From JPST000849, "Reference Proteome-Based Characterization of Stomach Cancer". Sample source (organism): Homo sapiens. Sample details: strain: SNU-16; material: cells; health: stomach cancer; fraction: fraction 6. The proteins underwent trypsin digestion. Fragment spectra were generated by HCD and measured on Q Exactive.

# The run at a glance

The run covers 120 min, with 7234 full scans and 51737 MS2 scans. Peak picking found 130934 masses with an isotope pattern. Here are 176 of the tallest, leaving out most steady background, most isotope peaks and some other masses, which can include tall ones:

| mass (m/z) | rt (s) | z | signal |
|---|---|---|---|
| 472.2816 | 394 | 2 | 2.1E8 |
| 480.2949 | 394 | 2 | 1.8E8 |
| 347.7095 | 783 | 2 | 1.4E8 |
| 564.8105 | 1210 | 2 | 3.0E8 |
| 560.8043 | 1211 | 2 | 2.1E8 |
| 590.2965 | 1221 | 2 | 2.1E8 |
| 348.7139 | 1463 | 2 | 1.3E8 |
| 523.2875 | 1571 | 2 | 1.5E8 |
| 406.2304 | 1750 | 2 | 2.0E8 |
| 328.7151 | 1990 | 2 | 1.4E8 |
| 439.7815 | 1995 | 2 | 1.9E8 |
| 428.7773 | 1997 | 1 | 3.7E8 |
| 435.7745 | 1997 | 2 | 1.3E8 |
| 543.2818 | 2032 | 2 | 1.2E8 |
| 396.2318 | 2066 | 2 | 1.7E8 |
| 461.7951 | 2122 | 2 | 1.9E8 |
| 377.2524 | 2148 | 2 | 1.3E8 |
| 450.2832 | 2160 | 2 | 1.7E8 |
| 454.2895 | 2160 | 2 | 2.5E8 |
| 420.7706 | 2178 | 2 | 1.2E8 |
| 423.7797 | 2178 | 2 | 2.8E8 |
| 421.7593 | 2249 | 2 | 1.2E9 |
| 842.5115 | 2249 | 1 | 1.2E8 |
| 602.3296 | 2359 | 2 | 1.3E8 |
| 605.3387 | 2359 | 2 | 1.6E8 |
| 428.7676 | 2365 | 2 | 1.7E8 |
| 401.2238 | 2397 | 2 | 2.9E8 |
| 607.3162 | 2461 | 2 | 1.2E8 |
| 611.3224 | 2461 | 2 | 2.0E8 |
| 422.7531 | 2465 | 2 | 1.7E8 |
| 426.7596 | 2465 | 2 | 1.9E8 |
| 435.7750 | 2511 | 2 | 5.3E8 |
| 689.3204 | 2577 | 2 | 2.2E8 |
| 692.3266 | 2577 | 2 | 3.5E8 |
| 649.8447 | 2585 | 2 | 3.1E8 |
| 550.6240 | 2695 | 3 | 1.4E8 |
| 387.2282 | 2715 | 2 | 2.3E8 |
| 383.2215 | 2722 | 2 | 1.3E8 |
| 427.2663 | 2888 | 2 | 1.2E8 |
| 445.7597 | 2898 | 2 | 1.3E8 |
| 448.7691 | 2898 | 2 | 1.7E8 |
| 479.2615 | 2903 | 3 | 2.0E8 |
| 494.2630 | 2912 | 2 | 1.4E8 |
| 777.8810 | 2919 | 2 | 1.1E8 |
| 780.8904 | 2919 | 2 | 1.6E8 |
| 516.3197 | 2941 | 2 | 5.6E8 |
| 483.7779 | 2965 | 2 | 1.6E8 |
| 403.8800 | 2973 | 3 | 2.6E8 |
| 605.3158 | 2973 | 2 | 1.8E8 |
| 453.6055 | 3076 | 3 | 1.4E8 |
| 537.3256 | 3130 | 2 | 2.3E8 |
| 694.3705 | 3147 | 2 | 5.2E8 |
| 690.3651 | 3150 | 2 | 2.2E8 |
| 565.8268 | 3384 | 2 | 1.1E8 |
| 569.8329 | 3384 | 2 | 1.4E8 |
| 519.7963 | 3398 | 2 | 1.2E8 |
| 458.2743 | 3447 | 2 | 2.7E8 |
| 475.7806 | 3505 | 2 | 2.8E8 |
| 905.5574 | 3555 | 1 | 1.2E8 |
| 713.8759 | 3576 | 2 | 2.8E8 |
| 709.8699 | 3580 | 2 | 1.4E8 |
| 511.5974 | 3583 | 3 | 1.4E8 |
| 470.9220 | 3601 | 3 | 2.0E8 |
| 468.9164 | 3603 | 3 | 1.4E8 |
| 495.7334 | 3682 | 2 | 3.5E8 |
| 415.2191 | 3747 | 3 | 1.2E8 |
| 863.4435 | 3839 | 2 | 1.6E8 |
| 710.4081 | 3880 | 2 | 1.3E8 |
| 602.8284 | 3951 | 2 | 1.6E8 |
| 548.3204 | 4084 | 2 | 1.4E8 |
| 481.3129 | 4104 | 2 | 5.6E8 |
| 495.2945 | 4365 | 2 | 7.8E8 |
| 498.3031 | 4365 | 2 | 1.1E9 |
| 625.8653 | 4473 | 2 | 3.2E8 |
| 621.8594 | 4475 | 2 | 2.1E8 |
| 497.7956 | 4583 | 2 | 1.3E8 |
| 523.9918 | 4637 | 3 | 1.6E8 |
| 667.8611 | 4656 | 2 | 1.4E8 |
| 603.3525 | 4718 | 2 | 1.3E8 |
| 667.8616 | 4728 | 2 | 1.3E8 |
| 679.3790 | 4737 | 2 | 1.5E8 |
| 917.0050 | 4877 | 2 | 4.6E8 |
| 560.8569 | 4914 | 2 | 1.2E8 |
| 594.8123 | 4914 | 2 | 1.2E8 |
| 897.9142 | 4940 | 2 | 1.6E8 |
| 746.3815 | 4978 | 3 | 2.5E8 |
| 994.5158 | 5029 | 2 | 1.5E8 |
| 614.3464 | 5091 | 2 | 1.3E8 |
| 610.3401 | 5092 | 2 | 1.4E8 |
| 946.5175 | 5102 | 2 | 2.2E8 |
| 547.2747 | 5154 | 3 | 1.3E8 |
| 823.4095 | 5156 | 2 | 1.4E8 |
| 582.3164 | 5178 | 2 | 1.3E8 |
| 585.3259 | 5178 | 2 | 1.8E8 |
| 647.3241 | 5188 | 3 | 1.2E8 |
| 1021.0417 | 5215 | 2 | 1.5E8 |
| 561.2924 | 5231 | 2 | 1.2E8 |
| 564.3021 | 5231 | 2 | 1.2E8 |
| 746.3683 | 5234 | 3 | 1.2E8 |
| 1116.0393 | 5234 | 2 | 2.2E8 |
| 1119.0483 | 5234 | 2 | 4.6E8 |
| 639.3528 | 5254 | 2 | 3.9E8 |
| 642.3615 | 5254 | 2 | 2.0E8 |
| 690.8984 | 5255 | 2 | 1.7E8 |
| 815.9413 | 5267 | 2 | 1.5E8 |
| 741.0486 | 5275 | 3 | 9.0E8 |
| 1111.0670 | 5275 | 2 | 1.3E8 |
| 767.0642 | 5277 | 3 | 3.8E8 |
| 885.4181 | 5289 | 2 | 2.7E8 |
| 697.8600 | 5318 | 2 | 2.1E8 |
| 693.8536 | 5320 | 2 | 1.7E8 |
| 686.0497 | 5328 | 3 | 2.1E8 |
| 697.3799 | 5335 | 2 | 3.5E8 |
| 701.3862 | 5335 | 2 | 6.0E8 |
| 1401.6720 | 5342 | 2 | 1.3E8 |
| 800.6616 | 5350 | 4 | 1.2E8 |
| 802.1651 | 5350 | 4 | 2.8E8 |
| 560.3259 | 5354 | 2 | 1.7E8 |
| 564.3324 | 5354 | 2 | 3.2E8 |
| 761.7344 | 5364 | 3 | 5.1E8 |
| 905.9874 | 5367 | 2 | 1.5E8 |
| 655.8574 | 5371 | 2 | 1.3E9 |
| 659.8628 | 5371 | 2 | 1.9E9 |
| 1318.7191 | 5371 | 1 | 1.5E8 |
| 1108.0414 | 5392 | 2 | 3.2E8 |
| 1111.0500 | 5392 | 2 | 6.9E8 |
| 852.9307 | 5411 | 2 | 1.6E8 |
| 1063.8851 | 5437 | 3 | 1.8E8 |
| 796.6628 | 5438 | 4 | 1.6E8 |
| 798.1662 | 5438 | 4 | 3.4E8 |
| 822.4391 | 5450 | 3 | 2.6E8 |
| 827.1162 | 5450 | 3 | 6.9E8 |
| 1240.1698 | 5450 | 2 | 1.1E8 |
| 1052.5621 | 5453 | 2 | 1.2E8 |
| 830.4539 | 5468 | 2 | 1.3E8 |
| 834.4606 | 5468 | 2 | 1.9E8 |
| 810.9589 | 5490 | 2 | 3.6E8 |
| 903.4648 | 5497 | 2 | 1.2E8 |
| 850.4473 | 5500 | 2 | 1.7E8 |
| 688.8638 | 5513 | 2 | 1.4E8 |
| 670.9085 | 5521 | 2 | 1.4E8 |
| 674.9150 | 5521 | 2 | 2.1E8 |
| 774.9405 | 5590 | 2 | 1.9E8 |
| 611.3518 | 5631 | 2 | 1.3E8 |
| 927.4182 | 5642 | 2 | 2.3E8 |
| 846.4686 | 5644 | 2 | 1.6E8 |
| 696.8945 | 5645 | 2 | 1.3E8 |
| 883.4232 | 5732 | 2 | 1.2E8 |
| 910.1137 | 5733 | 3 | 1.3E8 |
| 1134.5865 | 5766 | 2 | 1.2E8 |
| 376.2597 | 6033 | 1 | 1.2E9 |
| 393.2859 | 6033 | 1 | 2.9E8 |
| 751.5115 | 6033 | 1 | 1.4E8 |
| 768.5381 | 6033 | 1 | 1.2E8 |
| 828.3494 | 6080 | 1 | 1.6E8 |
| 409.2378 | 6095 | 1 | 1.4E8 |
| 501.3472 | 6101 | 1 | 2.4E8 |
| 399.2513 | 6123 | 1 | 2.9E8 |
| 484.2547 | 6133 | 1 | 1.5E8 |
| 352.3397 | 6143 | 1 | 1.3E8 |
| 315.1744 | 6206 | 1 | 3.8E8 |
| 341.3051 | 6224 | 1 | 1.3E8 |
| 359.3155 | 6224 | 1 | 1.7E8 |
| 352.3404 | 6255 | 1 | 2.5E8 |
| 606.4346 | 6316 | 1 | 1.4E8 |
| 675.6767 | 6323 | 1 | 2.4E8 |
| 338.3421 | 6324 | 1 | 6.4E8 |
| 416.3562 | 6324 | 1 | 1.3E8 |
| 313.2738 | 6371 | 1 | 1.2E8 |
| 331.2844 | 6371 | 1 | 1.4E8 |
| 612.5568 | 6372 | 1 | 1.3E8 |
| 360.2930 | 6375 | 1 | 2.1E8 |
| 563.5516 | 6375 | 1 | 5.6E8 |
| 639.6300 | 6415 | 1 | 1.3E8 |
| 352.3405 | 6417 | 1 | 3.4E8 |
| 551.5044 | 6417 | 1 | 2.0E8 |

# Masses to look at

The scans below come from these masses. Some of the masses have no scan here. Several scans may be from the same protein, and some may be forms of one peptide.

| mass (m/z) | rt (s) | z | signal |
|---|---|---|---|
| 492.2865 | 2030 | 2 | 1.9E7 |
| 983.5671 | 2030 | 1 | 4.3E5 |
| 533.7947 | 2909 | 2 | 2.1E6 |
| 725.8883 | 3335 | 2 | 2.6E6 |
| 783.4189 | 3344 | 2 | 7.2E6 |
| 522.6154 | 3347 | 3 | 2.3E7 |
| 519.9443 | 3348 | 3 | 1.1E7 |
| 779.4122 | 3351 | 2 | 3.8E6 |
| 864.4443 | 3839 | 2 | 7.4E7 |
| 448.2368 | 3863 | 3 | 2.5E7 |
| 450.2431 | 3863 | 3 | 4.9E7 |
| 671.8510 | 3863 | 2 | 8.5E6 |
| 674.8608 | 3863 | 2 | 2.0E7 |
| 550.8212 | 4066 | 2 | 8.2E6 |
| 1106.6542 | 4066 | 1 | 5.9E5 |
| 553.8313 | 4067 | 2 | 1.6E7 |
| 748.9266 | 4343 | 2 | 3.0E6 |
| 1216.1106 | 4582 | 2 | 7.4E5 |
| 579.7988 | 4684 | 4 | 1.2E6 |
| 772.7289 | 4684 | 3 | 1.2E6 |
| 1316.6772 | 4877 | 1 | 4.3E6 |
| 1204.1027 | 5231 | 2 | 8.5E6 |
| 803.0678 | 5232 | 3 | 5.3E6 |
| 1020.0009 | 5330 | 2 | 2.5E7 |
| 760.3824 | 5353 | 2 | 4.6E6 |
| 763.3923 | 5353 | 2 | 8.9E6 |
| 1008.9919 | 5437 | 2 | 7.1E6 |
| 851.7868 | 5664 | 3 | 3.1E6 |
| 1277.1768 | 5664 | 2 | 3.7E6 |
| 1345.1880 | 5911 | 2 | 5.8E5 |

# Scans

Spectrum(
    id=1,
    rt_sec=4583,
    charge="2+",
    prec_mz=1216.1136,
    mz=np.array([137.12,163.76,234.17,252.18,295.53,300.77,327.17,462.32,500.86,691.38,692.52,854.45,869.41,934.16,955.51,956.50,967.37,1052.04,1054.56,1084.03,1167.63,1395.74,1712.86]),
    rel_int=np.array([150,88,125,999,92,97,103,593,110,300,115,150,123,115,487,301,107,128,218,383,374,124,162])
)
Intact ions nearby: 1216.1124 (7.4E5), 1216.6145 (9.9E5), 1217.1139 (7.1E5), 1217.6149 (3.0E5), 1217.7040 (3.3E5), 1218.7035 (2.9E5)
Fragment assignments: y(2) 252.18, y(4) 462.32, y(9) 955.51, y(20)^2+ 1084.03, y(11) 1167.63, y(7) 691.38, y(10) 1054.56, y(16) 1712.86, y(8) 854.45, y(1)-H2O 137.12, y(20)-CH4SO^2+ 1052.04, y(2)-H2O 234.17, internal PTQ 327.17
ID: YTPTQQGNM[Oxidation]QVLVTYGGDPIPK[Label:13C(6)15N(2)] - 90%
Source protein: Filamin-B (FLNB, O75369)

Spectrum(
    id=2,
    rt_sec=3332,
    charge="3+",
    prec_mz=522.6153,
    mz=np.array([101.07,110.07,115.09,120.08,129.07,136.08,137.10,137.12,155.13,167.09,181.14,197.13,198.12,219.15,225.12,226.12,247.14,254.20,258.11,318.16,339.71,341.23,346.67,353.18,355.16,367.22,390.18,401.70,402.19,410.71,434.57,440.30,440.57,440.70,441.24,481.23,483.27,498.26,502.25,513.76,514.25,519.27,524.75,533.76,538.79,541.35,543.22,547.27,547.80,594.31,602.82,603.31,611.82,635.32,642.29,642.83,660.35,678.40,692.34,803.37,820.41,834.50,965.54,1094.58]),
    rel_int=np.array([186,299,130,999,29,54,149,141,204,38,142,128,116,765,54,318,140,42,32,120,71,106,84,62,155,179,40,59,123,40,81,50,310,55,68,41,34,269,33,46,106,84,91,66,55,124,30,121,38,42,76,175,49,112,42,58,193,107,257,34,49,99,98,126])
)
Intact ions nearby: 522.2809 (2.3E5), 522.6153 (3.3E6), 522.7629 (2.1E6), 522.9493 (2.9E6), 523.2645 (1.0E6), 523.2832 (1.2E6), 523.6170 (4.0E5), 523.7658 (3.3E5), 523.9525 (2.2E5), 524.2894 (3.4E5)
Fragment assignments: F immonium 120.08, a(2) 219.15, internal PQ 226.12, y(12)^3+ 440.57, H immonium 110.07, y(1) 155.13, y(12)^2+ 660.35, Q immonium 101.07, y(11)-NH3^2+ 603.31, internal PQE 355.16, y(1)-H2O 137.12, b(2) 247.14, internal VP 197.13, y(10) 1094.58, y(5) 541.35, internal PQ-CO 198.12, y(6) 678.40, y(3) 341.23, y(8) 834.50, y(9) 965.54, y(11)-H2O^2+ 602.82, y(6)^2+ 339.71, y(10)-H2O^2+ 538.79, y(4) 440.30, y(11)^2+ 611.82, internal PQEMGV 642.29, y(2) 254.20, y(10)^2+ 547.80, y(9)^2+ 483.27, internal QE 258.11, internal PQEMG 543.22
ID: FVPQEMGVHTVSVK[Label:13C(6)15N(2)] - 99%
Source protein: Filamin-B (FLNB, O75369)

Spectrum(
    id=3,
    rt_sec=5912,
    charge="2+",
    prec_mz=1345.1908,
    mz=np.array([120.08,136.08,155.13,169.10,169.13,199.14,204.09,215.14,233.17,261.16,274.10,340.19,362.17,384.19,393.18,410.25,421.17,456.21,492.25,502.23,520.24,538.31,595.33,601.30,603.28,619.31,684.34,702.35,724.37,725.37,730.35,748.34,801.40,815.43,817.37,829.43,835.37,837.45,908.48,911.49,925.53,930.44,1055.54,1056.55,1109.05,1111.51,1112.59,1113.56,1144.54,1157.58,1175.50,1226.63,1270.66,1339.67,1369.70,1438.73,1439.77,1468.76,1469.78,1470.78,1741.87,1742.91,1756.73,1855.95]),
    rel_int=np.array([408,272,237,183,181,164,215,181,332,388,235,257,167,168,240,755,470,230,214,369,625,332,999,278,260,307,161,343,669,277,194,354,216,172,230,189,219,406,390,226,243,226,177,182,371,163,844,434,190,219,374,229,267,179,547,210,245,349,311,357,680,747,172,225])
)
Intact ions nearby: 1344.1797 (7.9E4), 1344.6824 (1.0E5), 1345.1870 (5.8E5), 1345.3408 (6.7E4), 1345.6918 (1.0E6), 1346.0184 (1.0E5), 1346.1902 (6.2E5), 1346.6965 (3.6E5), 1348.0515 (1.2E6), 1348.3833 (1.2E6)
Fragment assignments: y(6) 595.33, y(11) 1112.59, y(18) 1741.87, y(7) 724.37, b(5) 520.24, y(14) 1369.70, b(4) 421.17, F immonium 120.08, y(8) 837.45, y(9) 908.48, b(5)-H2O 502.23, b(7) 748.34, y(15) 1468.76, y(5) 538.31, b(6) 619.31, b(6)-H2O 601.30, a(4) 393.18, y(1) 155.13, b(3) 274.10, b(8)-H2O 817.37, b(8) 835.37, a(5) 492.25, b(7)-H2O 730.35, internal PSQA 384.19, internal DFV 362.17, internal VV 199.14
ID: SADFVVESIGSEVGSLGFAIEGPSQAK[Label:13C(6)15N(2)] - 90%
Source protein: Filamin-B (FLNB, O75369)

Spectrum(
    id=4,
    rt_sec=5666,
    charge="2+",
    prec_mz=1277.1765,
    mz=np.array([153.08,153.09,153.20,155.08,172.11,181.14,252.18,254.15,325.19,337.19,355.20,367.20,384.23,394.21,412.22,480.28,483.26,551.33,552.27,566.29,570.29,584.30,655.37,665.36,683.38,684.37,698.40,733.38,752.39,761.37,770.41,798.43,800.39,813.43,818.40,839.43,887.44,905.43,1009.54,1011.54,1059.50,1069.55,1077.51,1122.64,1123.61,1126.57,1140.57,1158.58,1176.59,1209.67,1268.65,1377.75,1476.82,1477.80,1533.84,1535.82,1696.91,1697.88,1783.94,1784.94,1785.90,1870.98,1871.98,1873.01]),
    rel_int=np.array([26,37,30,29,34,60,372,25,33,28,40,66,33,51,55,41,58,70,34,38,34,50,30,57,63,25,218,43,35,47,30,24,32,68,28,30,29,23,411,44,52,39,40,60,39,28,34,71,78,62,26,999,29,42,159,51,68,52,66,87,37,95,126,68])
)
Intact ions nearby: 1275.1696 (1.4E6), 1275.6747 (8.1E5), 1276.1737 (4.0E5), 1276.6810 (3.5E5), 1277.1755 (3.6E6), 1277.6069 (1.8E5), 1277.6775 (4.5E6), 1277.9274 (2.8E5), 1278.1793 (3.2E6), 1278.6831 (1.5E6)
Fragment assignments: y(13) 1377.75, y(9) 1009.54, y(2) 252.18, y(6) 698.40, y(15) 1533.84, y(18) 13C 1871.98, y(18) 1870.98, y(17) 13C 1784.94, b(13) 1176.59, b(13)-H2O 1158.58, y(5) 551.33, y(16) 1696.91, y(7) 813.43, y(17) 1783.94, y(3) 367.20, b(8) 683.38, y(11) 1209.67, y(10) 1122.64, y(1) 181.14, b(8)-H2O 665.36, b(12)-H2O 1059.50, y(4) 480.28, b(12) 1077.51, internal PGLS 355.20, y(21)^2+ 1069.55, b(9)-H2O 752.39, b(7) 570.29, b(7)-H2O 552.27, internal GPGL 325.19, b(9) 770.41, b(10)-H2O 839.43, y(14) 1476.82, internal GP 155.08, prec-NH3^2+ 1268.65, b(3)-H2O 254.15
ID: VTASGPGLSSYGVPASLPVDFAIDAR[Label:13C(6)] - 99%
Source protein: Filamin-B (FLNB, O75369)

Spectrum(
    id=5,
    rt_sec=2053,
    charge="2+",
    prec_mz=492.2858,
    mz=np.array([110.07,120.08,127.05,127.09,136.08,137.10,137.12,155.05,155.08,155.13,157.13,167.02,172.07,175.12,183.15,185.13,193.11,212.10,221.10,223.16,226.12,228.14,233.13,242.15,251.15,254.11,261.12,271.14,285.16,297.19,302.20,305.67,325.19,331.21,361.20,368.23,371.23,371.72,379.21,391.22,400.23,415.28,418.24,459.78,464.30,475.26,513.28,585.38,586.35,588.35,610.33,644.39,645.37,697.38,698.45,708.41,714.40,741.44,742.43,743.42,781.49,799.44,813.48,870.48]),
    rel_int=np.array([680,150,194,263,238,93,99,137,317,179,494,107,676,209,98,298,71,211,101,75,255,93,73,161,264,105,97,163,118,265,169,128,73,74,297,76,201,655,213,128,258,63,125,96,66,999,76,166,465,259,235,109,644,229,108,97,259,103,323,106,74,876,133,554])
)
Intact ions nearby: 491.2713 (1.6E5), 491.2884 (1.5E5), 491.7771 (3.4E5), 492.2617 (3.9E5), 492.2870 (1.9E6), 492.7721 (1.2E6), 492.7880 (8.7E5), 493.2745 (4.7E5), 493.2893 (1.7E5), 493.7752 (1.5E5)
Fragment assignments: y(5) 475.26, y(9) 799.44, y(8)^2+ 371.72, y(7) 645.37, y(10) 870.48, a(2) 157.13, y(8) 742.43, internal GP 155.08, b(2) 185.13, internal GP-CO 127.09, y(6) 588.35, y(9)^2+ 400.23, internal AGP 226.12, internal GPG 212.10, y(1) 175.12, b(3) 242.15, y(9)-H2O^2+ 391.22, y(4) 418.24, internal GLG 228.14, y(3) 331.21, internal GPGL 325.19
ID: IAGPGLGSGVR - 99%
Source protein: Filamin-B (FLNB, O75369)

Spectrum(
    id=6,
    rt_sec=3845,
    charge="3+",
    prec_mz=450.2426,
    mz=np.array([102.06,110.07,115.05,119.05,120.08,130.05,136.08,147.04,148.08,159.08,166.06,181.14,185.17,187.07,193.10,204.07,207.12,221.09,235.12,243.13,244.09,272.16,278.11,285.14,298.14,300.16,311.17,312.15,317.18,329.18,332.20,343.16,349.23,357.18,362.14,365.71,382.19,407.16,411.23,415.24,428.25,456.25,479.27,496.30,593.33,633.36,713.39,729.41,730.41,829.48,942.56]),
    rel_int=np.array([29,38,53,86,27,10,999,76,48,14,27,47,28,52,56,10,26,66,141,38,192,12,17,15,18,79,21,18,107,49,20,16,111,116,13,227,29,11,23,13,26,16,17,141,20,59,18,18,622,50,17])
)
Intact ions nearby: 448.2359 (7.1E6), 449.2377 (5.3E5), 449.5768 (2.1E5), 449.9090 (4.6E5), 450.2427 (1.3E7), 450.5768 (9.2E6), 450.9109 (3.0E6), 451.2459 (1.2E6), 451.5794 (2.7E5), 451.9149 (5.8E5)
Fragment assignments: Y immonium 136.08, y(6) 730.41, y(6)^2+ 365.71, internal GGE 244.09, internal PH 235.12, y(4) 496.30, internal GGEL 357.18, y(3) 349.23, y(5)^2+ 317.18, internal GEL 300.16, b(2) 221.09, y(5) 633.36, a(2) 193.10, internal GG 115.05, internal GE 187.07, y(7) 829.48, y(1) 181.14, H immonium 110.07, internal EL 243.13, E immonium 102.06, internal PHF 382.19, F immonium 120.08, internal PH-CO 207.12, y(11)^2+ 593.33, y(3)-NH3 332.20, y(6)-NH3 713.39, b(3) 278.11, y(4)-NH3 479.27, y(8) 942.56, internal HF 285.14, internal GE-CO 159.08, y(7)^2+ 415.24, b(4) 407.16
ID: YGGELVPHFPAR[Label:13C(6)] - 99%
Source protein: Filamin-B (FLNB, O75369)

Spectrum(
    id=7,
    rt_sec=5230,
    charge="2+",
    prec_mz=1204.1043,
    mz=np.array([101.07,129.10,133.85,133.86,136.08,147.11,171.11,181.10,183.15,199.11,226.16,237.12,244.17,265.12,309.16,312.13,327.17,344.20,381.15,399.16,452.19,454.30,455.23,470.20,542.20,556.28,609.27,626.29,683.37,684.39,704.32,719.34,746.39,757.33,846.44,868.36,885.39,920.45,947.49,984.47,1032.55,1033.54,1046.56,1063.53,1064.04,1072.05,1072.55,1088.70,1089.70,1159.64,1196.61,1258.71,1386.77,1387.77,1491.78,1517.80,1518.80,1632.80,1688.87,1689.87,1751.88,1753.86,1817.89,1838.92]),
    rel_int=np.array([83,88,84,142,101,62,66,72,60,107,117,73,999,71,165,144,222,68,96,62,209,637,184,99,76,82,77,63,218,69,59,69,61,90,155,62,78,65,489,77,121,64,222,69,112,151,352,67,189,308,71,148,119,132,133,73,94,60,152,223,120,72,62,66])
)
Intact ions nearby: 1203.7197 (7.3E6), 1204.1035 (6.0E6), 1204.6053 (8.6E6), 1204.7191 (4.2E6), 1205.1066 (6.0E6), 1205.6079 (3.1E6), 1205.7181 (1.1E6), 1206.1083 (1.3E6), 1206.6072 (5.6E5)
Fragment assignments: y(2) 244.17, y(4) 454.30, y(9) 947.49, y(20)^2+ 13C 1072.55, y(11) 1159.64, y(16) 13C 1689.87, y(10) 1046.56, internal PTQ 327.17, y(7) 683.37, internal PTQQ 455.23, internal PTQ-H2O 309.16, y(8) 846.44, y(16) 1688.87, y(20)^2+ 1072.05, y(12) 1258.71, y(13) 13C 1387.77, y(13) 1386.77, y(2)-H2O 226.16, y(20)-NH3^2+ 13C 1064.04, internal TP 199.11, Y immonium 136.08, y(14) 13C 1518.80, y(1)-H2O 129.10, Q immonium 101.07, a(2) 237.12, y(14) 1517.80, internal TP-H2O 181.10, b(2) 265.12, y(20)-NH3^2+ 1063.53, b(6) 719.34, internal TP-CO 171.11, internal PTQQGN 626.29, y(1) 147.11
ID: YTPTQQGNMQVLVTYGGDPIPK - 99%
Source protein: Filamin-B (FLNB, O75369)

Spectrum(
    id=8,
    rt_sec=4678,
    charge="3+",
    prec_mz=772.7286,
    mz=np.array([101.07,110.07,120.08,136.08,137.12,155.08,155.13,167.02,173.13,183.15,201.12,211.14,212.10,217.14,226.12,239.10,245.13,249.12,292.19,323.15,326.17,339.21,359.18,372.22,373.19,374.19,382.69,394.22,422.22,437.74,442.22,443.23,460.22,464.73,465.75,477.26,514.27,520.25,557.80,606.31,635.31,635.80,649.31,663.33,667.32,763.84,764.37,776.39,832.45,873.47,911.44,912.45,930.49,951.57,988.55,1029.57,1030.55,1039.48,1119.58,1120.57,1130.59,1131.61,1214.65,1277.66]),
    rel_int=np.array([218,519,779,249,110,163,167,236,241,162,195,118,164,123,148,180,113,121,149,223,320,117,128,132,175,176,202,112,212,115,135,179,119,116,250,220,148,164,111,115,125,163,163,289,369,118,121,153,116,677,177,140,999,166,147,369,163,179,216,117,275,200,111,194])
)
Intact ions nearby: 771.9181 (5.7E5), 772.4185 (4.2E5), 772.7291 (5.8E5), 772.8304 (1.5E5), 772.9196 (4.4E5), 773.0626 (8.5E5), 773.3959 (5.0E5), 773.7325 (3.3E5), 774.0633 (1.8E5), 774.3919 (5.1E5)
Fragment assignments: y(10) 930.49, F immonium 120.08, y(9) 873.47, H immonium 110.07, b(7) 667.32, y(11) 1029.57, y(7) 663.33, y(12) 1130.59, y(10)^2+ 465.75, internal VT-CO 173.13, b(3) 323.15, y(5) 477.26, Q immonium 101.07, b(4) 422.22, b(8)^2+ 382.69, internal VT 201.12, y(13) 1277.66, b(10) 1039.48, b(9) 911.44, internal PFQ 373.19, y(1) 155.13, b(10)^2+ 520.25, b(7)-H2O 649.31, internal GP 155.08, b(12)-NH3^2+ 635.80, internal PL-CO 183.15, y(2) 292.19, b(12)-H2O^2+ 635.31, b(8) 764.37, internal FT 249.12, internal SPFQ 460.22, internal PL 211.14, y(6) 606.31, internal PF 245.13, a(4) 394.22, y(1)-H2O 137.12
ID: GQHVTGSPFQFTVGPLGEGGAHK[Label:13C(6)15N(2)] - 99%
Source protein: Filamin-B (FLNB, O75369)

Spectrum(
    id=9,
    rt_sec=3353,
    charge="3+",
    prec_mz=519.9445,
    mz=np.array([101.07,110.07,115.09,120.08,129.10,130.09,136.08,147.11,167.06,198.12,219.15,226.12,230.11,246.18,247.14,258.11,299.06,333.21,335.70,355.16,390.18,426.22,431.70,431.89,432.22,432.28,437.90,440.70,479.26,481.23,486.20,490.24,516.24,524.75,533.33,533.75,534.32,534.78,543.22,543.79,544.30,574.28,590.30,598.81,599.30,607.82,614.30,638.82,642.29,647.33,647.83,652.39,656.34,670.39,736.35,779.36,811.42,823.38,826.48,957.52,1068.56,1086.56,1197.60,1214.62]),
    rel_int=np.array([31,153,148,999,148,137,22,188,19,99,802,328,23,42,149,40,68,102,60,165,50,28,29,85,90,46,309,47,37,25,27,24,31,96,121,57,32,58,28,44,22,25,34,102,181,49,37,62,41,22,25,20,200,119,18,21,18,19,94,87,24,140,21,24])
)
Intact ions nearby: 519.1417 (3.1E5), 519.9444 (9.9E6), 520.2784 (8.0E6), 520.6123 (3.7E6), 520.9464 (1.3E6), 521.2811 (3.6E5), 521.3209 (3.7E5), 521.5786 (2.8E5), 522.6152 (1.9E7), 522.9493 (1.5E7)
Compared with scan 2, the neutral mass is about 8.01 Da lighter. Shared peaks include that scan's b(2). Moved by the same mass: that scan's y(1) to 147.11, y(2) to 246.18, y(3) to 333.21, y(4) to 432.28, y(5) to 533.33.
Fragment assignments: F immonium 120.08, a(2) 219.15, internal PQ 226.12, y(12)^3+ 437.90, y(12)^2+ 656.34, y(1) 147.11, y(11)-NH3^2+ 599.30, internal PQE 355.16, H immonium 110.07, b(2) 247.14, y(1)-H2O 129.10, y(10) 1086.56, y(1)-NH3 130.09, y(5) 533.33, y(6) 670.39, y(11)-H2O^2+ 598.81, y(3) 333.21, internal PQ-CO 198.12, y(8) 826.48, y(9) 957.52, y(6)^2+ 335.70, y(10)-H2O^2+ 534.78, y(11)^2+ 607.82, y(4) 432.28, y(10)^2+ 543.79, y(2) 246.18, internal PQEMGV 642.29, internal QE 258.11, y(9)^2+ 479.26, Q immonium 101.07, internal PQEMG 543.22, internal PQEM 486.20, y(12)-NH3^2+ 647.83, y(10)-H2O 1068.56, y(11) 1214.62, internal QE-CO 230.11, y(12)-H2O^2+ 647.33, y(11)-NH3 1197.60
ID: FVPQEMGVHTVSVK - 99%
Source protein: Filamin-B (FLNB, O75369)

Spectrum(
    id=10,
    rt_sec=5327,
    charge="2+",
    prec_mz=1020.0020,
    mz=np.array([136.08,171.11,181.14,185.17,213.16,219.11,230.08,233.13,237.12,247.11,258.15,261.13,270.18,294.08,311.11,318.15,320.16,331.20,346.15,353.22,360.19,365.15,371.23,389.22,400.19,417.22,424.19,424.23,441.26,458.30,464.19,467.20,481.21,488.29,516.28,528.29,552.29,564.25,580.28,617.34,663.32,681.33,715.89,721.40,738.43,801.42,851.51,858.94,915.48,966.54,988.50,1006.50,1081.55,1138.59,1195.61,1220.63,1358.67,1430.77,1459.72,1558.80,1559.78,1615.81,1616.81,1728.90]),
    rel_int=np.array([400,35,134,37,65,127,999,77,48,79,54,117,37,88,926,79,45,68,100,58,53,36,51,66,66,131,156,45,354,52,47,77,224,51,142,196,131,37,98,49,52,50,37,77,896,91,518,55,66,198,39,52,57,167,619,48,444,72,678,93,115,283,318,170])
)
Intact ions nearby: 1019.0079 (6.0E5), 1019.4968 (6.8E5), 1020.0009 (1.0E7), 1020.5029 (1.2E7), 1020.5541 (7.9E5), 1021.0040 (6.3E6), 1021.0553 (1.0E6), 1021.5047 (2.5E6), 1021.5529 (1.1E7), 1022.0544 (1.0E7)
Fragment assignments: b(2) 311.11, y(6) 738.43, y(13) 1459.72, y(11) 1195.61, y(7) 851.51, y(12) 1358.67, Y immonium 136.08, y(3) 441.26, y(15) 13C 1616.81, y(15) 1615.81, b(4) 481.21, y(8) 966.54, y(4) 528.29, y(16) 1728.90, y(10) 1138.59, b(5)-CH4SO 516.28, y(1) 181.14, b(4)-CH4SO 417.22, a(5) 552.29, internal M[Oxidation]I 261.13, b(5) 580.28, y(14) 1558.80, b(2)-CH4SO 247.11, internal M[Oxidation]IG 318.15, y(6)-NH3 721.40, internal M[Oxidation]I-CO 233.13, internal GVT 258.15, b(3)-CH4SO 360.19, b(6)-H2O 663.32, internal IGVT 371.23, b(6) 681.33, b(6)-CH4SO 617.34, y(3)-NH3 424.23, internal IGV 270.18, internal IG 171.11
ID: YM[Oxidation]IGVTYGGDDIPLSPYR[Label:13C(6)] - 99%
Source protein: Filamin-B (FLNB, O75369)

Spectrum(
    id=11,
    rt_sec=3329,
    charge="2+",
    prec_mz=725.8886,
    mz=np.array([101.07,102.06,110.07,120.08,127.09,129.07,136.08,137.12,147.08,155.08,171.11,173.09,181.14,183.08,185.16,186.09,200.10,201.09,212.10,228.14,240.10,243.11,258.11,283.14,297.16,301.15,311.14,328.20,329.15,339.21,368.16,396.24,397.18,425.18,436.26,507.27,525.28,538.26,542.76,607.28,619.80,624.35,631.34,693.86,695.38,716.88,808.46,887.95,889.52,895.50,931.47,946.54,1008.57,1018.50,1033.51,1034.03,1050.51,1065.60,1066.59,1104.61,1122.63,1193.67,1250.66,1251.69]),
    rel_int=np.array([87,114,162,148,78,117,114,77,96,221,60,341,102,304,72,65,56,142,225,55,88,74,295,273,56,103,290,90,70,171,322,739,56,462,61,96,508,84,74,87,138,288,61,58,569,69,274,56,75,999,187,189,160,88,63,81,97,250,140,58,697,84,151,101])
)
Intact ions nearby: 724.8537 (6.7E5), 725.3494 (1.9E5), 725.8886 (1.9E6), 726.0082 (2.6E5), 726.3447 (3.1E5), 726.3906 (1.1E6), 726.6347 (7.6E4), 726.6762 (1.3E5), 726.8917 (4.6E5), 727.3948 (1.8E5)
Fragment assignments: y(9) 895.50, y(4) 396.24, y(12) 1122.63, y(7) 695.38, y(5) 525.28, b(6)-H2O 425.18, a(2) 173.09, b(5)-H2O 368.16, b(2)-H2O 183.08, b(3) 258.11, b(4)-H2O 311.14, y(6) 624.35, y(8) 808.46, y(11) 1065.60, internal GP 155.08, y(3) 339.21, y(10) 1008.57, b(2) 201.09, internal AG 129.07, a(1) 102.06, a(4) 301.15, y(5)-H2O 507.27, b(3)-H2O 240.10, internal AG-CO 101.07, y(13) 1193.67, b(7)-H2O 538.26, internal GP-CO 127.09, y(1)-H2O 137.12, internal GAGG 243.11, b(4) 329.15, prec-H2O^2+ 716.88, internal GAG 186.09, internal GL 171.11, y(12)-H2O 1104.61, internal AGA 200.10, internal GGL 228.14
ID: EAGAGGLSIAVEGPSK[Label:13C(6)15N(2)] - 99%
Source protein: Filamin-B (FLNB, O75369) (or a close relative)

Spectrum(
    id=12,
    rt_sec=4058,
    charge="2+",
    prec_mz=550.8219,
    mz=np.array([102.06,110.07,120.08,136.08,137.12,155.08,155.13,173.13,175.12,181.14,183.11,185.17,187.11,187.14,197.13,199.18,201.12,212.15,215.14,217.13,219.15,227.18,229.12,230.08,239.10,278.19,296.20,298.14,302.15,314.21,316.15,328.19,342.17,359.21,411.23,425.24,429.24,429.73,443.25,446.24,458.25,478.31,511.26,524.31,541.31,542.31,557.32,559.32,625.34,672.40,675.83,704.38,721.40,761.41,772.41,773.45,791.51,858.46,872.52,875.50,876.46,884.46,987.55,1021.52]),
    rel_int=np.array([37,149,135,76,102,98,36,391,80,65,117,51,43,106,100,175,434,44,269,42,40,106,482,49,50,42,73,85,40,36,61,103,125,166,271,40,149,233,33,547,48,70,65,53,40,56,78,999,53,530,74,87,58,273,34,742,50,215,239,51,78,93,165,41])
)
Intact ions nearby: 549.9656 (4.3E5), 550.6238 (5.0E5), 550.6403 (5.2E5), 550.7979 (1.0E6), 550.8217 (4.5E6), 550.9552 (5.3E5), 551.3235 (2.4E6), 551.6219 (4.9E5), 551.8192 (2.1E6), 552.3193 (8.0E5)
Fragment assignments: y(5) 559.32, y(7) 773.45, y(4) 446.24, y(6) 672.40, b(2) 229.12, a(2) 201.12, b(4)-H2O 411.23, internal TI 215.14, y(8) 872.52, internal IL-CO 199.18, y(3) 359.21, y(9) 987.55, b(4) 429.24, y(3)-NH3 342.17, internal IL 227.18, internal TI-CO 187.14, b(3) 328.19, internal TI-H2O 197.13, internal DVT-H2O 298.14, y(1) 175.12, internal VTI-H2O 296.20, internal DVT 316.15, b(5)-H2O 524.31, y(5)-H2O 541.31, internal VTI 314.21
ID: LDVTILSPSR - 99%
Source protein: Filamin-B (FLNB, O75369)

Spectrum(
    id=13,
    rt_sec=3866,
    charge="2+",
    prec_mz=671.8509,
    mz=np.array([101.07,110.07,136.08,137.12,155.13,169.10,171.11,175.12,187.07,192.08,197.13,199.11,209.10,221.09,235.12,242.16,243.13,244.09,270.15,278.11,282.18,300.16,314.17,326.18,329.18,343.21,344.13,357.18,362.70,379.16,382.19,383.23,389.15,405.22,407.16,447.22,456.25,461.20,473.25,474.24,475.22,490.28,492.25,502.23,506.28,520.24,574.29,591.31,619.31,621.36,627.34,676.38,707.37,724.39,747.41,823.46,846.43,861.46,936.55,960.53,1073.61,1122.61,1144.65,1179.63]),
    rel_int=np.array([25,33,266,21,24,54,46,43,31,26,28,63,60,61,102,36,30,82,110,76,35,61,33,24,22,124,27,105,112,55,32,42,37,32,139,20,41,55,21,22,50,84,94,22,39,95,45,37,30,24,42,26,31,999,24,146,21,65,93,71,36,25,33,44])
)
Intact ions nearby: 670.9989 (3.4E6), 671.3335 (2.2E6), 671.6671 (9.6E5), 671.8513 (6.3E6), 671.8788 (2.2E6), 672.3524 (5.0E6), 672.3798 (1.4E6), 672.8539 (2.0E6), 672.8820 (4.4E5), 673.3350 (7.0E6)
Compared with scan 6, the neutral mass is about 6.02 Da lighter. Recurring here: that scan's b(2), b(3) and b(4). Shifted by that mass: scan 6's y(1) to 175.12, y(3) to 343.21, y(4) to 490.28, y(5) to 627.34, y(6) to 724.39.
Fragment assignments: y(6) 724.39, Y immonium 136.08, y(7) 823.46, b(4) 407.16, y(3) 343.21, y(6)^2+ 362.70, internal GGEL 357.18, internal PH 235.12, b(5) 520.24, a(5) 492.25, y(8) 936.55, y(4) 490.28, internal GGE 244.09, b(3) 278.11, internal GEL 300.16, b(2) 221.09, a(4) 379.16, internal PA 169.10, y(11) 1179.63, y(1) 175.12, y(5) 627.34, a(6) 591.31, b(4)-H2O 389.15, H immonium 110.07, internal PHF 382.19, internal GE 187.07, internal EL 243.13, b(6) 619.31, internal VP 197.13, y(10) 1122.61, y(3)-NH3 326.18, b(5)-H2O 502.23, y(4)-NH3 473.25
ID: YGGELVPHFPAR - 99%
Source protein: Filamin-B (FLNB, O75369)

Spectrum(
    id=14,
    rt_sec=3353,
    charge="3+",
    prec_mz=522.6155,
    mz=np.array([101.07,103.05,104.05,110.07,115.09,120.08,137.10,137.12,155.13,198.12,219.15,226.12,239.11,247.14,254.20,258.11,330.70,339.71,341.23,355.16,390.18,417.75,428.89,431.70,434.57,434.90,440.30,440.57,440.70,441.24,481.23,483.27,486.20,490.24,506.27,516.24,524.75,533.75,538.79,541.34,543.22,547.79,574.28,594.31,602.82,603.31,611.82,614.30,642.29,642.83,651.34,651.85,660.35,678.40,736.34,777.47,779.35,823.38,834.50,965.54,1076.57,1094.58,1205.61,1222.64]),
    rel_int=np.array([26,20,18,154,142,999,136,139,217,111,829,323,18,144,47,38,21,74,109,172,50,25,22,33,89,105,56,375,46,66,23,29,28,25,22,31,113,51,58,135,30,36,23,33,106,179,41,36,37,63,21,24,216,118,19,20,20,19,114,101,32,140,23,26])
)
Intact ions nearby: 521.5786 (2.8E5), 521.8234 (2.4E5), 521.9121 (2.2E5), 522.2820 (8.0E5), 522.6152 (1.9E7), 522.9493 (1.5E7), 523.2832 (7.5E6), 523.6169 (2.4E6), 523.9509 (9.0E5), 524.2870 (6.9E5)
Same precursor as scan 2 and at about the same time. The peaks in common include scan 2's y(8), y(9), y(9)^2+, y(10), y(10)^2+, y(11)^2+, y(12)^2+ and y(12)^3+.
Fragment assignments: F immonium 120.08, a(2) 219.15, y(12)^3+ 440.57, internal PQ 226.12, y(1) 155.13, y(12)^2+ 660.35, y(11)-NH3^2+ 603.31, internal PQE 355.16, H immonium 110.07, b(2) 247.14, y(10) 1094.58, y(1)-H2O 137.12, y(5) 541.34, y(6) 678.40, y(8) 834.50, internal PQ-CO 198.12, y(3) 341.23, y(11)-H2O^2+ 602.82, y(9) 965.54, y(6)^2+ 339.71, y(10)-H2O^2+ 538.79, y(4) 440.30, y(2) 254.20, y(11)^2+ 611.82, internal QE 258.11, internal PQEMGV 642.29, y(10)^2+ 547.79, y(10)-H2O 1076.57, internal PQEMG 543.22, y(9)^2+ 483.27, internal PQEM 486.20, y(11) 1222.64, Q immonium 101.07, y(8)^2+ 417.75, y(12)-H2O^2+ 13C 651.85, y(11)-NH3 1205.61, y(12)-H2O^2+ 651.34, y(6)-H2O^2+ 330.70, y(7) 777.47, internal HT 239.11, M immonium 104.05
ID: FVPQEMGVHTVSVK[Label:13C(6)15N(2)] - 99%
Source protein: Filamin-B (FLNB, O75369)

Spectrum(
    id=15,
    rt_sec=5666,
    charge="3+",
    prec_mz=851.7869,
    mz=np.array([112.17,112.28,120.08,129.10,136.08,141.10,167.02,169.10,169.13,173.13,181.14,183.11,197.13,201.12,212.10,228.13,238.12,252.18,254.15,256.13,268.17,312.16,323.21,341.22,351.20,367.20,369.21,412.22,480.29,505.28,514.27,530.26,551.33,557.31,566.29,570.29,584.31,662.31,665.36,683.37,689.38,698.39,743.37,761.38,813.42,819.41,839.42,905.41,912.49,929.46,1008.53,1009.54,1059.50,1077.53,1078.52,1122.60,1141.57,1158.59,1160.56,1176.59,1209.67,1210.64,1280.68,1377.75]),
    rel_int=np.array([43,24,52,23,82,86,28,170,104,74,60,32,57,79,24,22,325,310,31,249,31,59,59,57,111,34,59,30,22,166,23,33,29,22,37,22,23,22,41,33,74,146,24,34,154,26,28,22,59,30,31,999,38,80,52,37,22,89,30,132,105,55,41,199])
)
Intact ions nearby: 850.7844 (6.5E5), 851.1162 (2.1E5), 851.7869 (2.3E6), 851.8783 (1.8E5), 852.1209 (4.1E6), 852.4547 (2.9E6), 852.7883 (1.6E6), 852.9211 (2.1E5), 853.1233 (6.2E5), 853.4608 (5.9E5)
Same neutral mass as scan 4, at another charge and at about the same time. The peaks in common include that scan's y(3), y(4), y(5), y(6), y(7), y(9), y(11) and y(13).
Fragment assignments: y(9) 1009.54, internal PAS-H2O 238.12, y(2) 252.18, internal PAS 256.13, y(13) 1377.75, internal PA 169.10, y(9)^2+ 505.28, y(7) 813.42, y(6) 698.39, b(13) 1176.59, y(11) 1209.67, internal VP-CO 169.13, b(13)-H2O 1158.59, internal PA-CO 141.10, Y immonium 136.08, b(12) 1077.53, b(2) 201.12, a(2) 173.13, y(13)^2+ 689.38, y(1) 181.14, y(8) 912.49, internal PASL 369.21, internal PVD 312.16, internal VP 197.13, F immonium 120.08, b(8)-H2O 665.36, y(3) 367.20, b(8) 683.37, internal PVDFA 530.26, b(2)-H2O 183.11, internal PGL 268.17, b(3)-H2O 254.15, y(5) 551.33, b(10)-H2O 839.42, internal GPG 212.10, y(4) 480.29, b(7) 570.29
ID: VTASGPGLSSYGVPASLPVDFAIDAR[Label:13C(6)] - 99%
Source protein: Filamin-B (FLNB, O75369)

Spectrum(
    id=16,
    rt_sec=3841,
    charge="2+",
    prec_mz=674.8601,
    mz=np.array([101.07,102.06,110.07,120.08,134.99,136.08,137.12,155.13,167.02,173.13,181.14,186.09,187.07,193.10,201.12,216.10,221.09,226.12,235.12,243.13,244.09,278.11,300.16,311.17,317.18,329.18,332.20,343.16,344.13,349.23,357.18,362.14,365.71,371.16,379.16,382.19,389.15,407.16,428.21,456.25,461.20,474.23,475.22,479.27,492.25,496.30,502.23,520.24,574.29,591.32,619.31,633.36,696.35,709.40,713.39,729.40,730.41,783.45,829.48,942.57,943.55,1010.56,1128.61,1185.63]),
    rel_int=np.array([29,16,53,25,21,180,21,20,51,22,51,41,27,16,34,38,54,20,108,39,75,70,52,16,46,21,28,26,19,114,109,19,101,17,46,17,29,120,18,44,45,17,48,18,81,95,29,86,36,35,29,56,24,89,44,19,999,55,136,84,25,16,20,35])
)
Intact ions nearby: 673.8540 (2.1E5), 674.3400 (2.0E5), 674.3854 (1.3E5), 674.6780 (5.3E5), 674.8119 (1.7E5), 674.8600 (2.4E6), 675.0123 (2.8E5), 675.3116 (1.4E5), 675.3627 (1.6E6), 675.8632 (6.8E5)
Same neutral mass as scan 6, in a different charge state and at about the same time. Recurring here: scan 6's y(1), y(3), y(4), y(5), y(6), y(6)^2+, y(7) and y(8).
Fragment assignments: y(6) 730.41, Y immonium 136.08, y(7) 829.48, b(4) 407.16, y(3) 349.23, internal GGEL 357.18, internal PH 235.12, y(6)^2+ 365.71, y(4) 496.30, b(5) 520.24, y(8) 942.57, a(5) 492.25, internal GGE 244.09, b(3) 278.11, y(5) 633.36, b(2) 221.09, H immonium 110.07, internal GEL 300.16, y(1) 181.14, a(4) 379.16, y(6)-NH3 713.39, internal EL 243.13, a(6) 591.32, b(6) 619.31, b(4)-H2O 389.15, b(5)-H2O 502.23, y(3)-NH3 332.20, internal GE 187.07, F immonium 120.08, y(10) 1128.61, y(4)-NH3 479.27, internal PHF 382.19, E immonium 102.06, a(2) 193.10
ID: YGGELVPHFPAR[Label:13C(6)] - 99%
Source protein: Filamin-B (FLNB, O75369)

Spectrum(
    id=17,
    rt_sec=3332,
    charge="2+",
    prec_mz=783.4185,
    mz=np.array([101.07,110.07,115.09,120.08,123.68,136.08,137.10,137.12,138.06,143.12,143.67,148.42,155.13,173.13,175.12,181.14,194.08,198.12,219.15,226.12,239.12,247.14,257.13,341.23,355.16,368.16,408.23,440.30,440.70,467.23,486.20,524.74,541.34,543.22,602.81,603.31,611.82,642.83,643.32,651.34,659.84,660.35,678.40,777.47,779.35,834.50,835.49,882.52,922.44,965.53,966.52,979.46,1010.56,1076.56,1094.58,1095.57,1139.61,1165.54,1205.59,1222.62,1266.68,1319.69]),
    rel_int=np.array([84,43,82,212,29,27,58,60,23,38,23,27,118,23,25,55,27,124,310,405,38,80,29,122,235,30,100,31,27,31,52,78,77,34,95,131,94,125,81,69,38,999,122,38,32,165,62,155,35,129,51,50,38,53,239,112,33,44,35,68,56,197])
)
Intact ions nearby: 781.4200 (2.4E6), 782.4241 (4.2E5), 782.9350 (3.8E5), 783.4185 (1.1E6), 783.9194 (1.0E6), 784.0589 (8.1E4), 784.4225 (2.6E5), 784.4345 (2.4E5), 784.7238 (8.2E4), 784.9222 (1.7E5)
Same neutral mass as scan 2, in a different charge state and at about the same time. Shared peaks include that scan's y(4), y(5), y(6), y(8), y(9), y(10), y(11)^2+ and y(12)^2+.
Fragment assignments: y(12)^2+ 660.35, internal PQ 226.12, a(2) 219.15, y(10) 1094.58, internal PQE 355.16, F immonium 120.08, y(12) 1319.69, y(8) 834.50, y(11)-NH3^2+ 603.31, y(9) 965.53, internal PQ-CO 198.12, y(3) 341.23, y(6) 678.40, y(1) 155.13, y(11)-H2O^2+ 602.81, y(11)^2+ 611.82, Q immonium 101.07, b(2) 247.14, y(5) 541.34, y(12)-H2O^2+ 651.34, y(11) 1222.62, y(1)-H2O 137.12, y(10)-H2O 1076.56, internal PQEM 486.20, H immonium 110.07, y(7) 777.47, internal HT 239.12, internal PQEMG 543.22, y(4) 440.30
ID: FVPQEMGVHTVSVK[Label:13C(6)15N(2)] - 99%
Source protein: Filamin-B (FLNB, O75369)

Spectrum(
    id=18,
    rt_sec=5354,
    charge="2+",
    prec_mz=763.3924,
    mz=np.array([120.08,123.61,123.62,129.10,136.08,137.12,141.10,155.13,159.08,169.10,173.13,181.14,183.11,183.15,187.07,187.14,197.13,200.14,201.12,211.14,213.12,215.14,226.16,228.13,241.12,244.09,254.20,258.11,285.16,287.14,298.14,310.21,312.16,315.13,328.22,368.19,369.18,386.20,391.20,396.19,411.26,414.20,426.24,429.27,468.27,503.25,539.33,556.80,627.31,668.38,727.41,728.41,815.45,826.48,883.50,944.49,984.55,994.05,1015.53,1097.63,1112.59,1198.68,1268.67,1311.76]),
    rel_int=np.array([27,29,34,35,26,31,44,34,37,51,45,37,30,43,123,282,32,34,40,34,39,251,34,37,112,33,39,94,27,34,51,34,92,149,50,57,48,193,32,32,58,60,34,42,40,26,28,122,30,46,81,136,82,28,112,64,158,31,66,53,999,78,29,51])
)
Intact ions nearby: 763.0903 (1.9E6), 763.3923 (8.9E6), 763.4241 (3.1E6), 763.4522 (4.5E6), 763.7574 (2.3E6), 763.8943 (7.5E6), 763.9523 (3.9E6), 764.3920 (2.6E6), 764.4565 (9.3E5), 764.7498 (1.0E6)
Fragment assignments: y(9) 1112.59, a(5) 386.20, b(4) 315.13, b(2) 187.07, y(9)^2+ 556.80, b(3) 258.11, y(6) 815.45, y(8) 1015.53, y(7) 944.49, b(5) 414.20, internal PAE 298.14, internal PA 169.10, y(5) 668.38, internal SI-CO 173.13, internal PA-CO 141.10, internal SI 201.12, y(3) 468.27, y(1) 181.14, a(2) 159.08, internal AGV 228.13, a(4) 287.14, b(5)-H2O 396.19, internal VP 197.13, internal SI-H2O 183.11, y(11) 1268.67, F immonium 120.08
ID: GEAGVPAEFSIWTR[Label:13C(6)] - 99%
Source protein: Filamin-B (FLNB, O75369)

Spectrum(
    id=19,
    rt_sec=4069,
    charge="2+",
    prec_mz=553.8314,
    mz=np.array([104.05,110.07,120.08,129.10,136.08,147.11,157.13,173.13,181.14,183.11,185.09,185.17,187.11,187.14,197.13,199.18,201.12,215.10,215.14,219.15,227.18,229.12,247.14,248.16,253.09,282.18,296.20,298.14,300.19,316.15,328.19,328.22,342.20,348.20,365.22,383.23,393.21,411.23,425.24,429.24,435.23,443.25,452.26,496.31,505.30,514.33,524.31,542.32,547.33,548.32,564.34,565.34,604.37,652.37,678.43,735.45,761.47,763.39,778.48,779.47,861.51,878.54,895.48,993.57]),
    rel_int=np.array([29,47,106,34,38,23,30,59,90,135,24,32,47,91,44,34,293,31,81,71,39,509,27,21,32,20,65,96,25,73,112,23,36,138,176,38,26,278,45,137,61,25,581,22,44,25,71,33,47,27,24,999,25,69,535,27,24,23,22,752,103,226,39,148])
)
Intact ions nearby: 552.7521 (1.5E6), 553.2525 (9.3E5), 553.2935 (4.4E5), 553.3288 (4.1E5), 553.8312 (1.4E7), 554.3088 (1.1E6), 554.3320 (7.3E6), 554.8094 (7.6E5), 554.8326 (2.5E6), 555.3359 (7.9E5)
Compared with scan 12, this peptide measures about 6.02 Da heavier. Recurring here: scan 12's b(2), b(3) and b(4). Moved by the same mass: that scan's y(1) to 181.14, y(3) to 365.22, y(4) to 452.26, y(5) to 565.34, y(6) to 678.43.
Fragment assignments: y(5) 565.34, y(7) 779.47, y(4) 452.26, y(6) 678.43, b(2) 229.12, a(2) 201.12, b(4)-H2O 411.23, y(8) 878.54, y(3) 365.22, y(9) 993.57, y(3)-NH3 348.20, b(4) 429.24, b(3) 328.19, y(8)-NH3 861.51, internal DVT-H2O 298.14, internal TI-CO 187.14, y(1) 181.14, internal TI 215.14, internal DVT 316.15, b(5)-H2O 524.31, y(4)-NH3 435.23, y(5)-H2O 547.33, internal DV-CO 187.11, internal TI-H2O 197.13, internal IL 227.18, internal IL-CO 199.18, b(5) 542.32, internal DV 215.10, y(5)-NH3 548.32, a(5) 514.33, a(3) 300.19, y(7)-H2O 761.47, internal SP 185.09, internal TIL 328.22
ID: LDVTILSPSR[Label:13C(6)] - 99%
Source protein: Filamin-B (FLNB, O75369)

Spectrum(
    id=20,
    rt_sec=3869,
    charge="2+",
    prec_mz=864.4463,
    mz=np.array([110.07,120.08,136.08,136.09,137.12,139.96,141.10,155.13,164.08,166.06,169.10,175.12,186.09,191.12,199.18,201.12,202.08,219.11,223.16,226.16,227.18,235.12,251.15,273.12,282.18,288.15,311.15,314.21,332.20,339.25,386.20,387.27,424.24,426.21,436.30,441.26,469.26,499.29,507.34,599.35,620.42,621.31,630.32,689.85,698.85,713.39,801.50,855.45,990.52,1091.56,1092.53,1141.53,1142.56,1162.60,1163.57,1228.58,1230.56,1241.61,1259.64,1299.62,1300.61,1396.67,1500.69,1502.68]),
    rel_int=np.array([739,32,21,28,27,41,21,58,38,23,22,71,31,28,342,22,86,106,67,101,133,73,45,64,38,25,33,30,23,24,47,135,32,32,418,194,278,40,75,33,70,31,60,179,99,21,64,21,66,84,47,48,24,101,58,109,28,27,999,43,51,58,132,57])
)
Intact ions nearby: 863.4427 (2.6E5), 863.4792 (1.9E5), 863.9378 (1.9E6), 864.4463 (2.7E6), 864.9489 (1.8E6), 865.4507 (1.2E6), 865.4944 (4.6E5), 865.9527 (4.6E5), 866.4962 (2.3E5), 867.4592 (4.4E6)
Fragment assignments: y(12) 1259.64, H immonium 110.07, b(4) 469.26, a(4) 441.26, y(13)-H2O^2+ 689.85, y(3) 387.27, b(2) 219.11, y(13)^2+ 698.85, y(10) 1091.56, internal HP 235.12, y(1) 175.12, internal IH-CO 223.16, y(12)^2+ 630.32, internal IH 251.15, y(5) 599.35, F immonium 120.08, y(12)-H2O^2+ 621.31, a(2) 191.12, b(3) 332.20, internal PA 169.10, y(6) 713.39, Y immonium 136.08, prec-H2O^2+ 855.45, internal PA-CO 141.10
ID: AFIHPATGGYNPDLVR - 99%
Source protein: Filamin-B (FLNB, O75369)

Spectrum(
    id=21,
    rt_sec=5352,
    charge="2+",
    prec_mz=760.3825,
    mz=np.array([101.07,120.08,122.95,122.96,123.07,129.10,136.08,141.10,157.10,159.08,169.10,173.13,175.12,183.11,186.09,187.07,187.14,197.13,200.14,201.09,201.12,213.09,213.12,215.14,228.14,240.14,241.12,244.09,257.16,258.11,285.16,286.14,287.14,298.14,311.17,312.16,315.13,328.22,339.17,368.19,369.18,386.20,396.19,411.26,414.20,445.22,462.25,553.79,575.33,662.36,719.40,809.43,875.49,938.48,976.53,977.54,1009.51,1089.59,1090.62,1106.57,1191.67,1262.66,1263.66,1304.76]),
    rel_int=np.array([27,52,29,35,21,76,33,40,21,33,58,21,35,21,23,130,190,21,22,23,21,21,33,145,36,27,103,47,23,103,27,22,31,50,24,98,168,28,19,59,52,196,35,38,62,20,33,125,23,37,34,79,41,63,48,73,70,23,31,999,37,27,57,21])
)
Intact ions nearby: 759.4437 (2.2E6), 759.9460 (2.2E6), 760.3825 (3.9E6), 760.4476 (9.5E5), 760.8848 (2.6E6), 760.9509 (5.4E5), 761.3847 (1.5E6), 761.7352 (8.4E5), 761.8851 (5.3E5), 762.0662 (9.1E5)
Compared with scan 18, the neutral mass is about 6.02 Da lighter. The peaks in common include that scan's b(2), b(3), b(4) and b(5). Shifted by that mass: that scan's y(1) to 175.12, y(3) to 462.25, y(5) to 662.36, y(6) to 809.43, y(7) to 938.48.
Fragment assignments: y(9) 1106.57, a(5) 386.20, b(4) 315.13, b(2) 187.07, y(9)^2+ 553.79, b(3) 258.11, y(6) 809.43, internal GV-CO 129.10, y(8) 1009.51, y(7) 938.48, b(5) 414.20, internal PA 169.10, F immonium 120.08, internal PAE 298.14, internal PA-CO 141.10, y(5) 662.36, internal AGV 228.14, y(1) 175.12, b(5)-H2O 396.19, y(3) 462.25, a(2) 159.08, a(4) 287.14, y(11) 1262.66, internal EA 201.09, y(4) 575.33, internal SI-CO 173.13, internal VP 197.13, internal SI-H2O 183.11, internal SI 201.12, internal GV 157.10
ID: GEAGVPAEFSIWTR - 99%
Source protein: Filamin-B (FLNB, O75369)

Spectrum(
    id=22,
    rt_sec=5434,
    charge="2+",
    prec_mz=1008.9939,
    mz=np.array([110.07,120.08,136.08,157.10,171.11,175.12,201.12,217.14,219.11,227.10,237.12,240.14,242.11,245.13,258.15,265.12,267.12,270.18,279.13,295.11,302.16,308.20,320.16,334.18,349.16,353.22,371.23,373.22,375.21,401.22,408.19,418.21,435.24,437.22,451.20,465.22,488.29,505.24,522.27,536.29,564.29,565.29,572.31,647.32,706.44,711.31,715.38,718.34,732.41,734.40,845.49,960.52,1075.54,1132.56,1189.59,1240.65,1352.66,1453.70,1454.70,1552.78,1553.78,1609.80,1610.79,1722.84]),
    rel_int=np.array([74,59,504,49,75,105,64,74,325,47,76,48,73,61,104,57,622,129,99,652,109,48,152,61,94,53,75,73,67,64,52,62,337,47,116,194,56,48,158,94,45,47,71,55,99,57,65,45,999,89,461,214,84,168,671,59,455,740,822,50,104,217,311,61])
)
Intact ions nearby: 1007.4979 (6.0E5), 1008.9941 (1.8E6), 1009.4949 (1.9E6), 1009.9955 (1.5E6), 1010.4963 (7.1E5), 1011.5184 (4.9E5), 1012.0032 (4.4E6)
Fragment assignments: y(6) 732.41, y(13) 13C 1454.70, y(13) 1453.70, y(11) 1189.59, b(2) 295.11, a(2) 267.12, Y immonium 136.08, y(7) 845.49, y(12) 1352.66, y(3) 435.24, y(15) 13C 1610.79, y(15) 1609.80, y(8) 960.52, b(4) 465.22, y(10) 1132.56, y(4) 522.27, internal IGV 270.18, internal MIG 302.16, y(1) 175.12, internal GVT 258.15, a(5) 536.29, internal TY-CO 237.12, internal IG 171.11, internal IGVT 371.23, internal MI-CO 217.14, y(6)-NH3 715.38, internal VT 201.12, internal MIGV 401.22, y(3)-NH3 418.21, internal MI 245.13, internal TY 265.12, b(6)-H2O 647.32, b(3) 408.19, y(14) 1552.78, internal GV 157.10, y(4)-NH3 505.24, internal GVT-H2O 240.14, a(4) 437.22, b(5) 564.29, y(13)-H2O^2+ 718.34
ID: YMIGVTYGGDDIPLSPYR - 99%
Source protein: Filamin-B (FLNB, O75369)

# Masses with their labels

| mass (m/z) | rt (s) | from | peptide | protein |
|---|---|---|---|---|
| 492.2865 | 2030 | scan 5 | IAGPGLGSGVR | FLNB |
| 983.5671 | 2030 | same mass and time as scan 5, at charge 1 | IAGPGLGSGVR | FLNB |
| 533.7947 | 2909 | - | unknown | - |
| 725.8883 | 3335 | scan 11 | EAGAGGLSIAVEGPSK[Label:13C(6)15N(2)] | FLNB (or a close relative) |
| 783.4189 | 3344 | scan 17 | FVPQEMGVHTVSVK[Label:13C(6)15N(2)] | FLNB |
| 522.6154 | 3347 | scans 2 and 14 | FVPQEMGVHTVSVK[Label:13C(6)15N(2)] | FLNB |
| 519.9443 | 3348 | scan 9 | FVPQEMGVHTVSVK | FLNB |
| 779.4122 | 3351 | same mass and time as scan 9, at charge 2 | FVPQEMGVHTVSVK | FLNB |
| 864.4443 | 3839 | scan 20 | AFIHPATGGYNPDLVR | FLNB |
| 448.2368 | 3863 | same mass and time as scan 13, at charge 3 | YGGELVPHFPAR | FLNB |
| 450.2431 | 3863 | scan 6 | YGGELVPHFPAR[Label:13C(6)] | FLNB |
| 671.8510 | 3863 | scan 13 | YGGELVPHFPAR | FLNB |
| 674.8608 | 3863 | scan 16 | YGGELVPHFPAR[Label:13C(6)] | FLNB |
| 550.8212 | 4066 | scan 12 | LDVTILSPSR | FLNB |
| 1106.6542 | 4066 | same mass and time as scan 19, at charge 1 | LDVTILSPSR[Label:13C(6)] | FLNB |
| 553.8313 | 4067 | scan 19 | LDVTILSPSR[Label:13C(6)] | FLNB |
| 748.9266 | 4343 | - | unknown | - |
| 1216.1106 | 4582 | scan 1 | YTPTQQGNM[Oxidation]QVLVTYGGDPIPK[Label:13C(6)15N(2)] | FLNB |
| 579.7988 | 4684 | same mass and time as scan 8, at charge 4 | GQHVTGSPFQFTVGPLGEGGAHK[Label:13C(6)15N(2)] | FLNB |
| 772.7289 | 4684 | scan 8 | GQHVTGSPFQFTVGPLGEGGAHK[Label:13C(6)15N(2)] | FLNB |
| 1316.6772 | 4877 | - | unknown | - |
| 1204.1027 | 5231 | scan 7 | YTPTQQGNMQVLVTYGGDPIPK | FLNB |
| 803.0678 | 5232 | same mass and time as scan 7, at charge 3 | YTPTQQGNMQVLVTYGGDPIPK | FLNB |
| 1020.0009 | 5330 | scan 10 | YM[Oxidation]IGVTYGGDDIPLSPYR[Label:13C(6)] | FLNB |
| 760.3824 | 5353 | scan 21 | GEAGVPAEFSIWTR | FLNB |
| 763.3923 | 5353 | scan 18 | GEAGVPAEFSIWTR[Label:13C(6)] | FLNB |
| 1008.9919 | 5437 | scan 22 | YMIGVTYGGDDIPLSPYR | FLNB |
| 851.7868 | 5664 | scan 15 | VTASGPGLSSYGVPASLPVDFAIDAR[Label:13C(6)] | FLNB |
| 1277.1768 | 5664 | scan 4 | VTASGPGLSSYGVPASLPVDFAIDAR[Label:13C(6)] | FLNB |
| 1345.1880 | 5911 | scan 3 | SADFVVESIGSEVGSLGFAIEGPSQAK[Label:13C(6)15N(2)] | FLNB |

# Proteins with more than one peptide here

- Scans 1, 2, 3, 4, 5, 6, 7, 8, 9, 10, 11, 12, 13, 14, 15, 16, 17, 18, 19, 20, 21 and 22: 12 peptides of Filamin-B (FLNB, O75369). These scans cover residues 567-593, 634-649, 910-931, 977-986, 1208-1219, 1426-1436, 1520-1545, 1588-1605, 2157-2170, 2173-2195 and 2206-2235 of its 2602 residues. 1 of the peptides could also come from a close relative.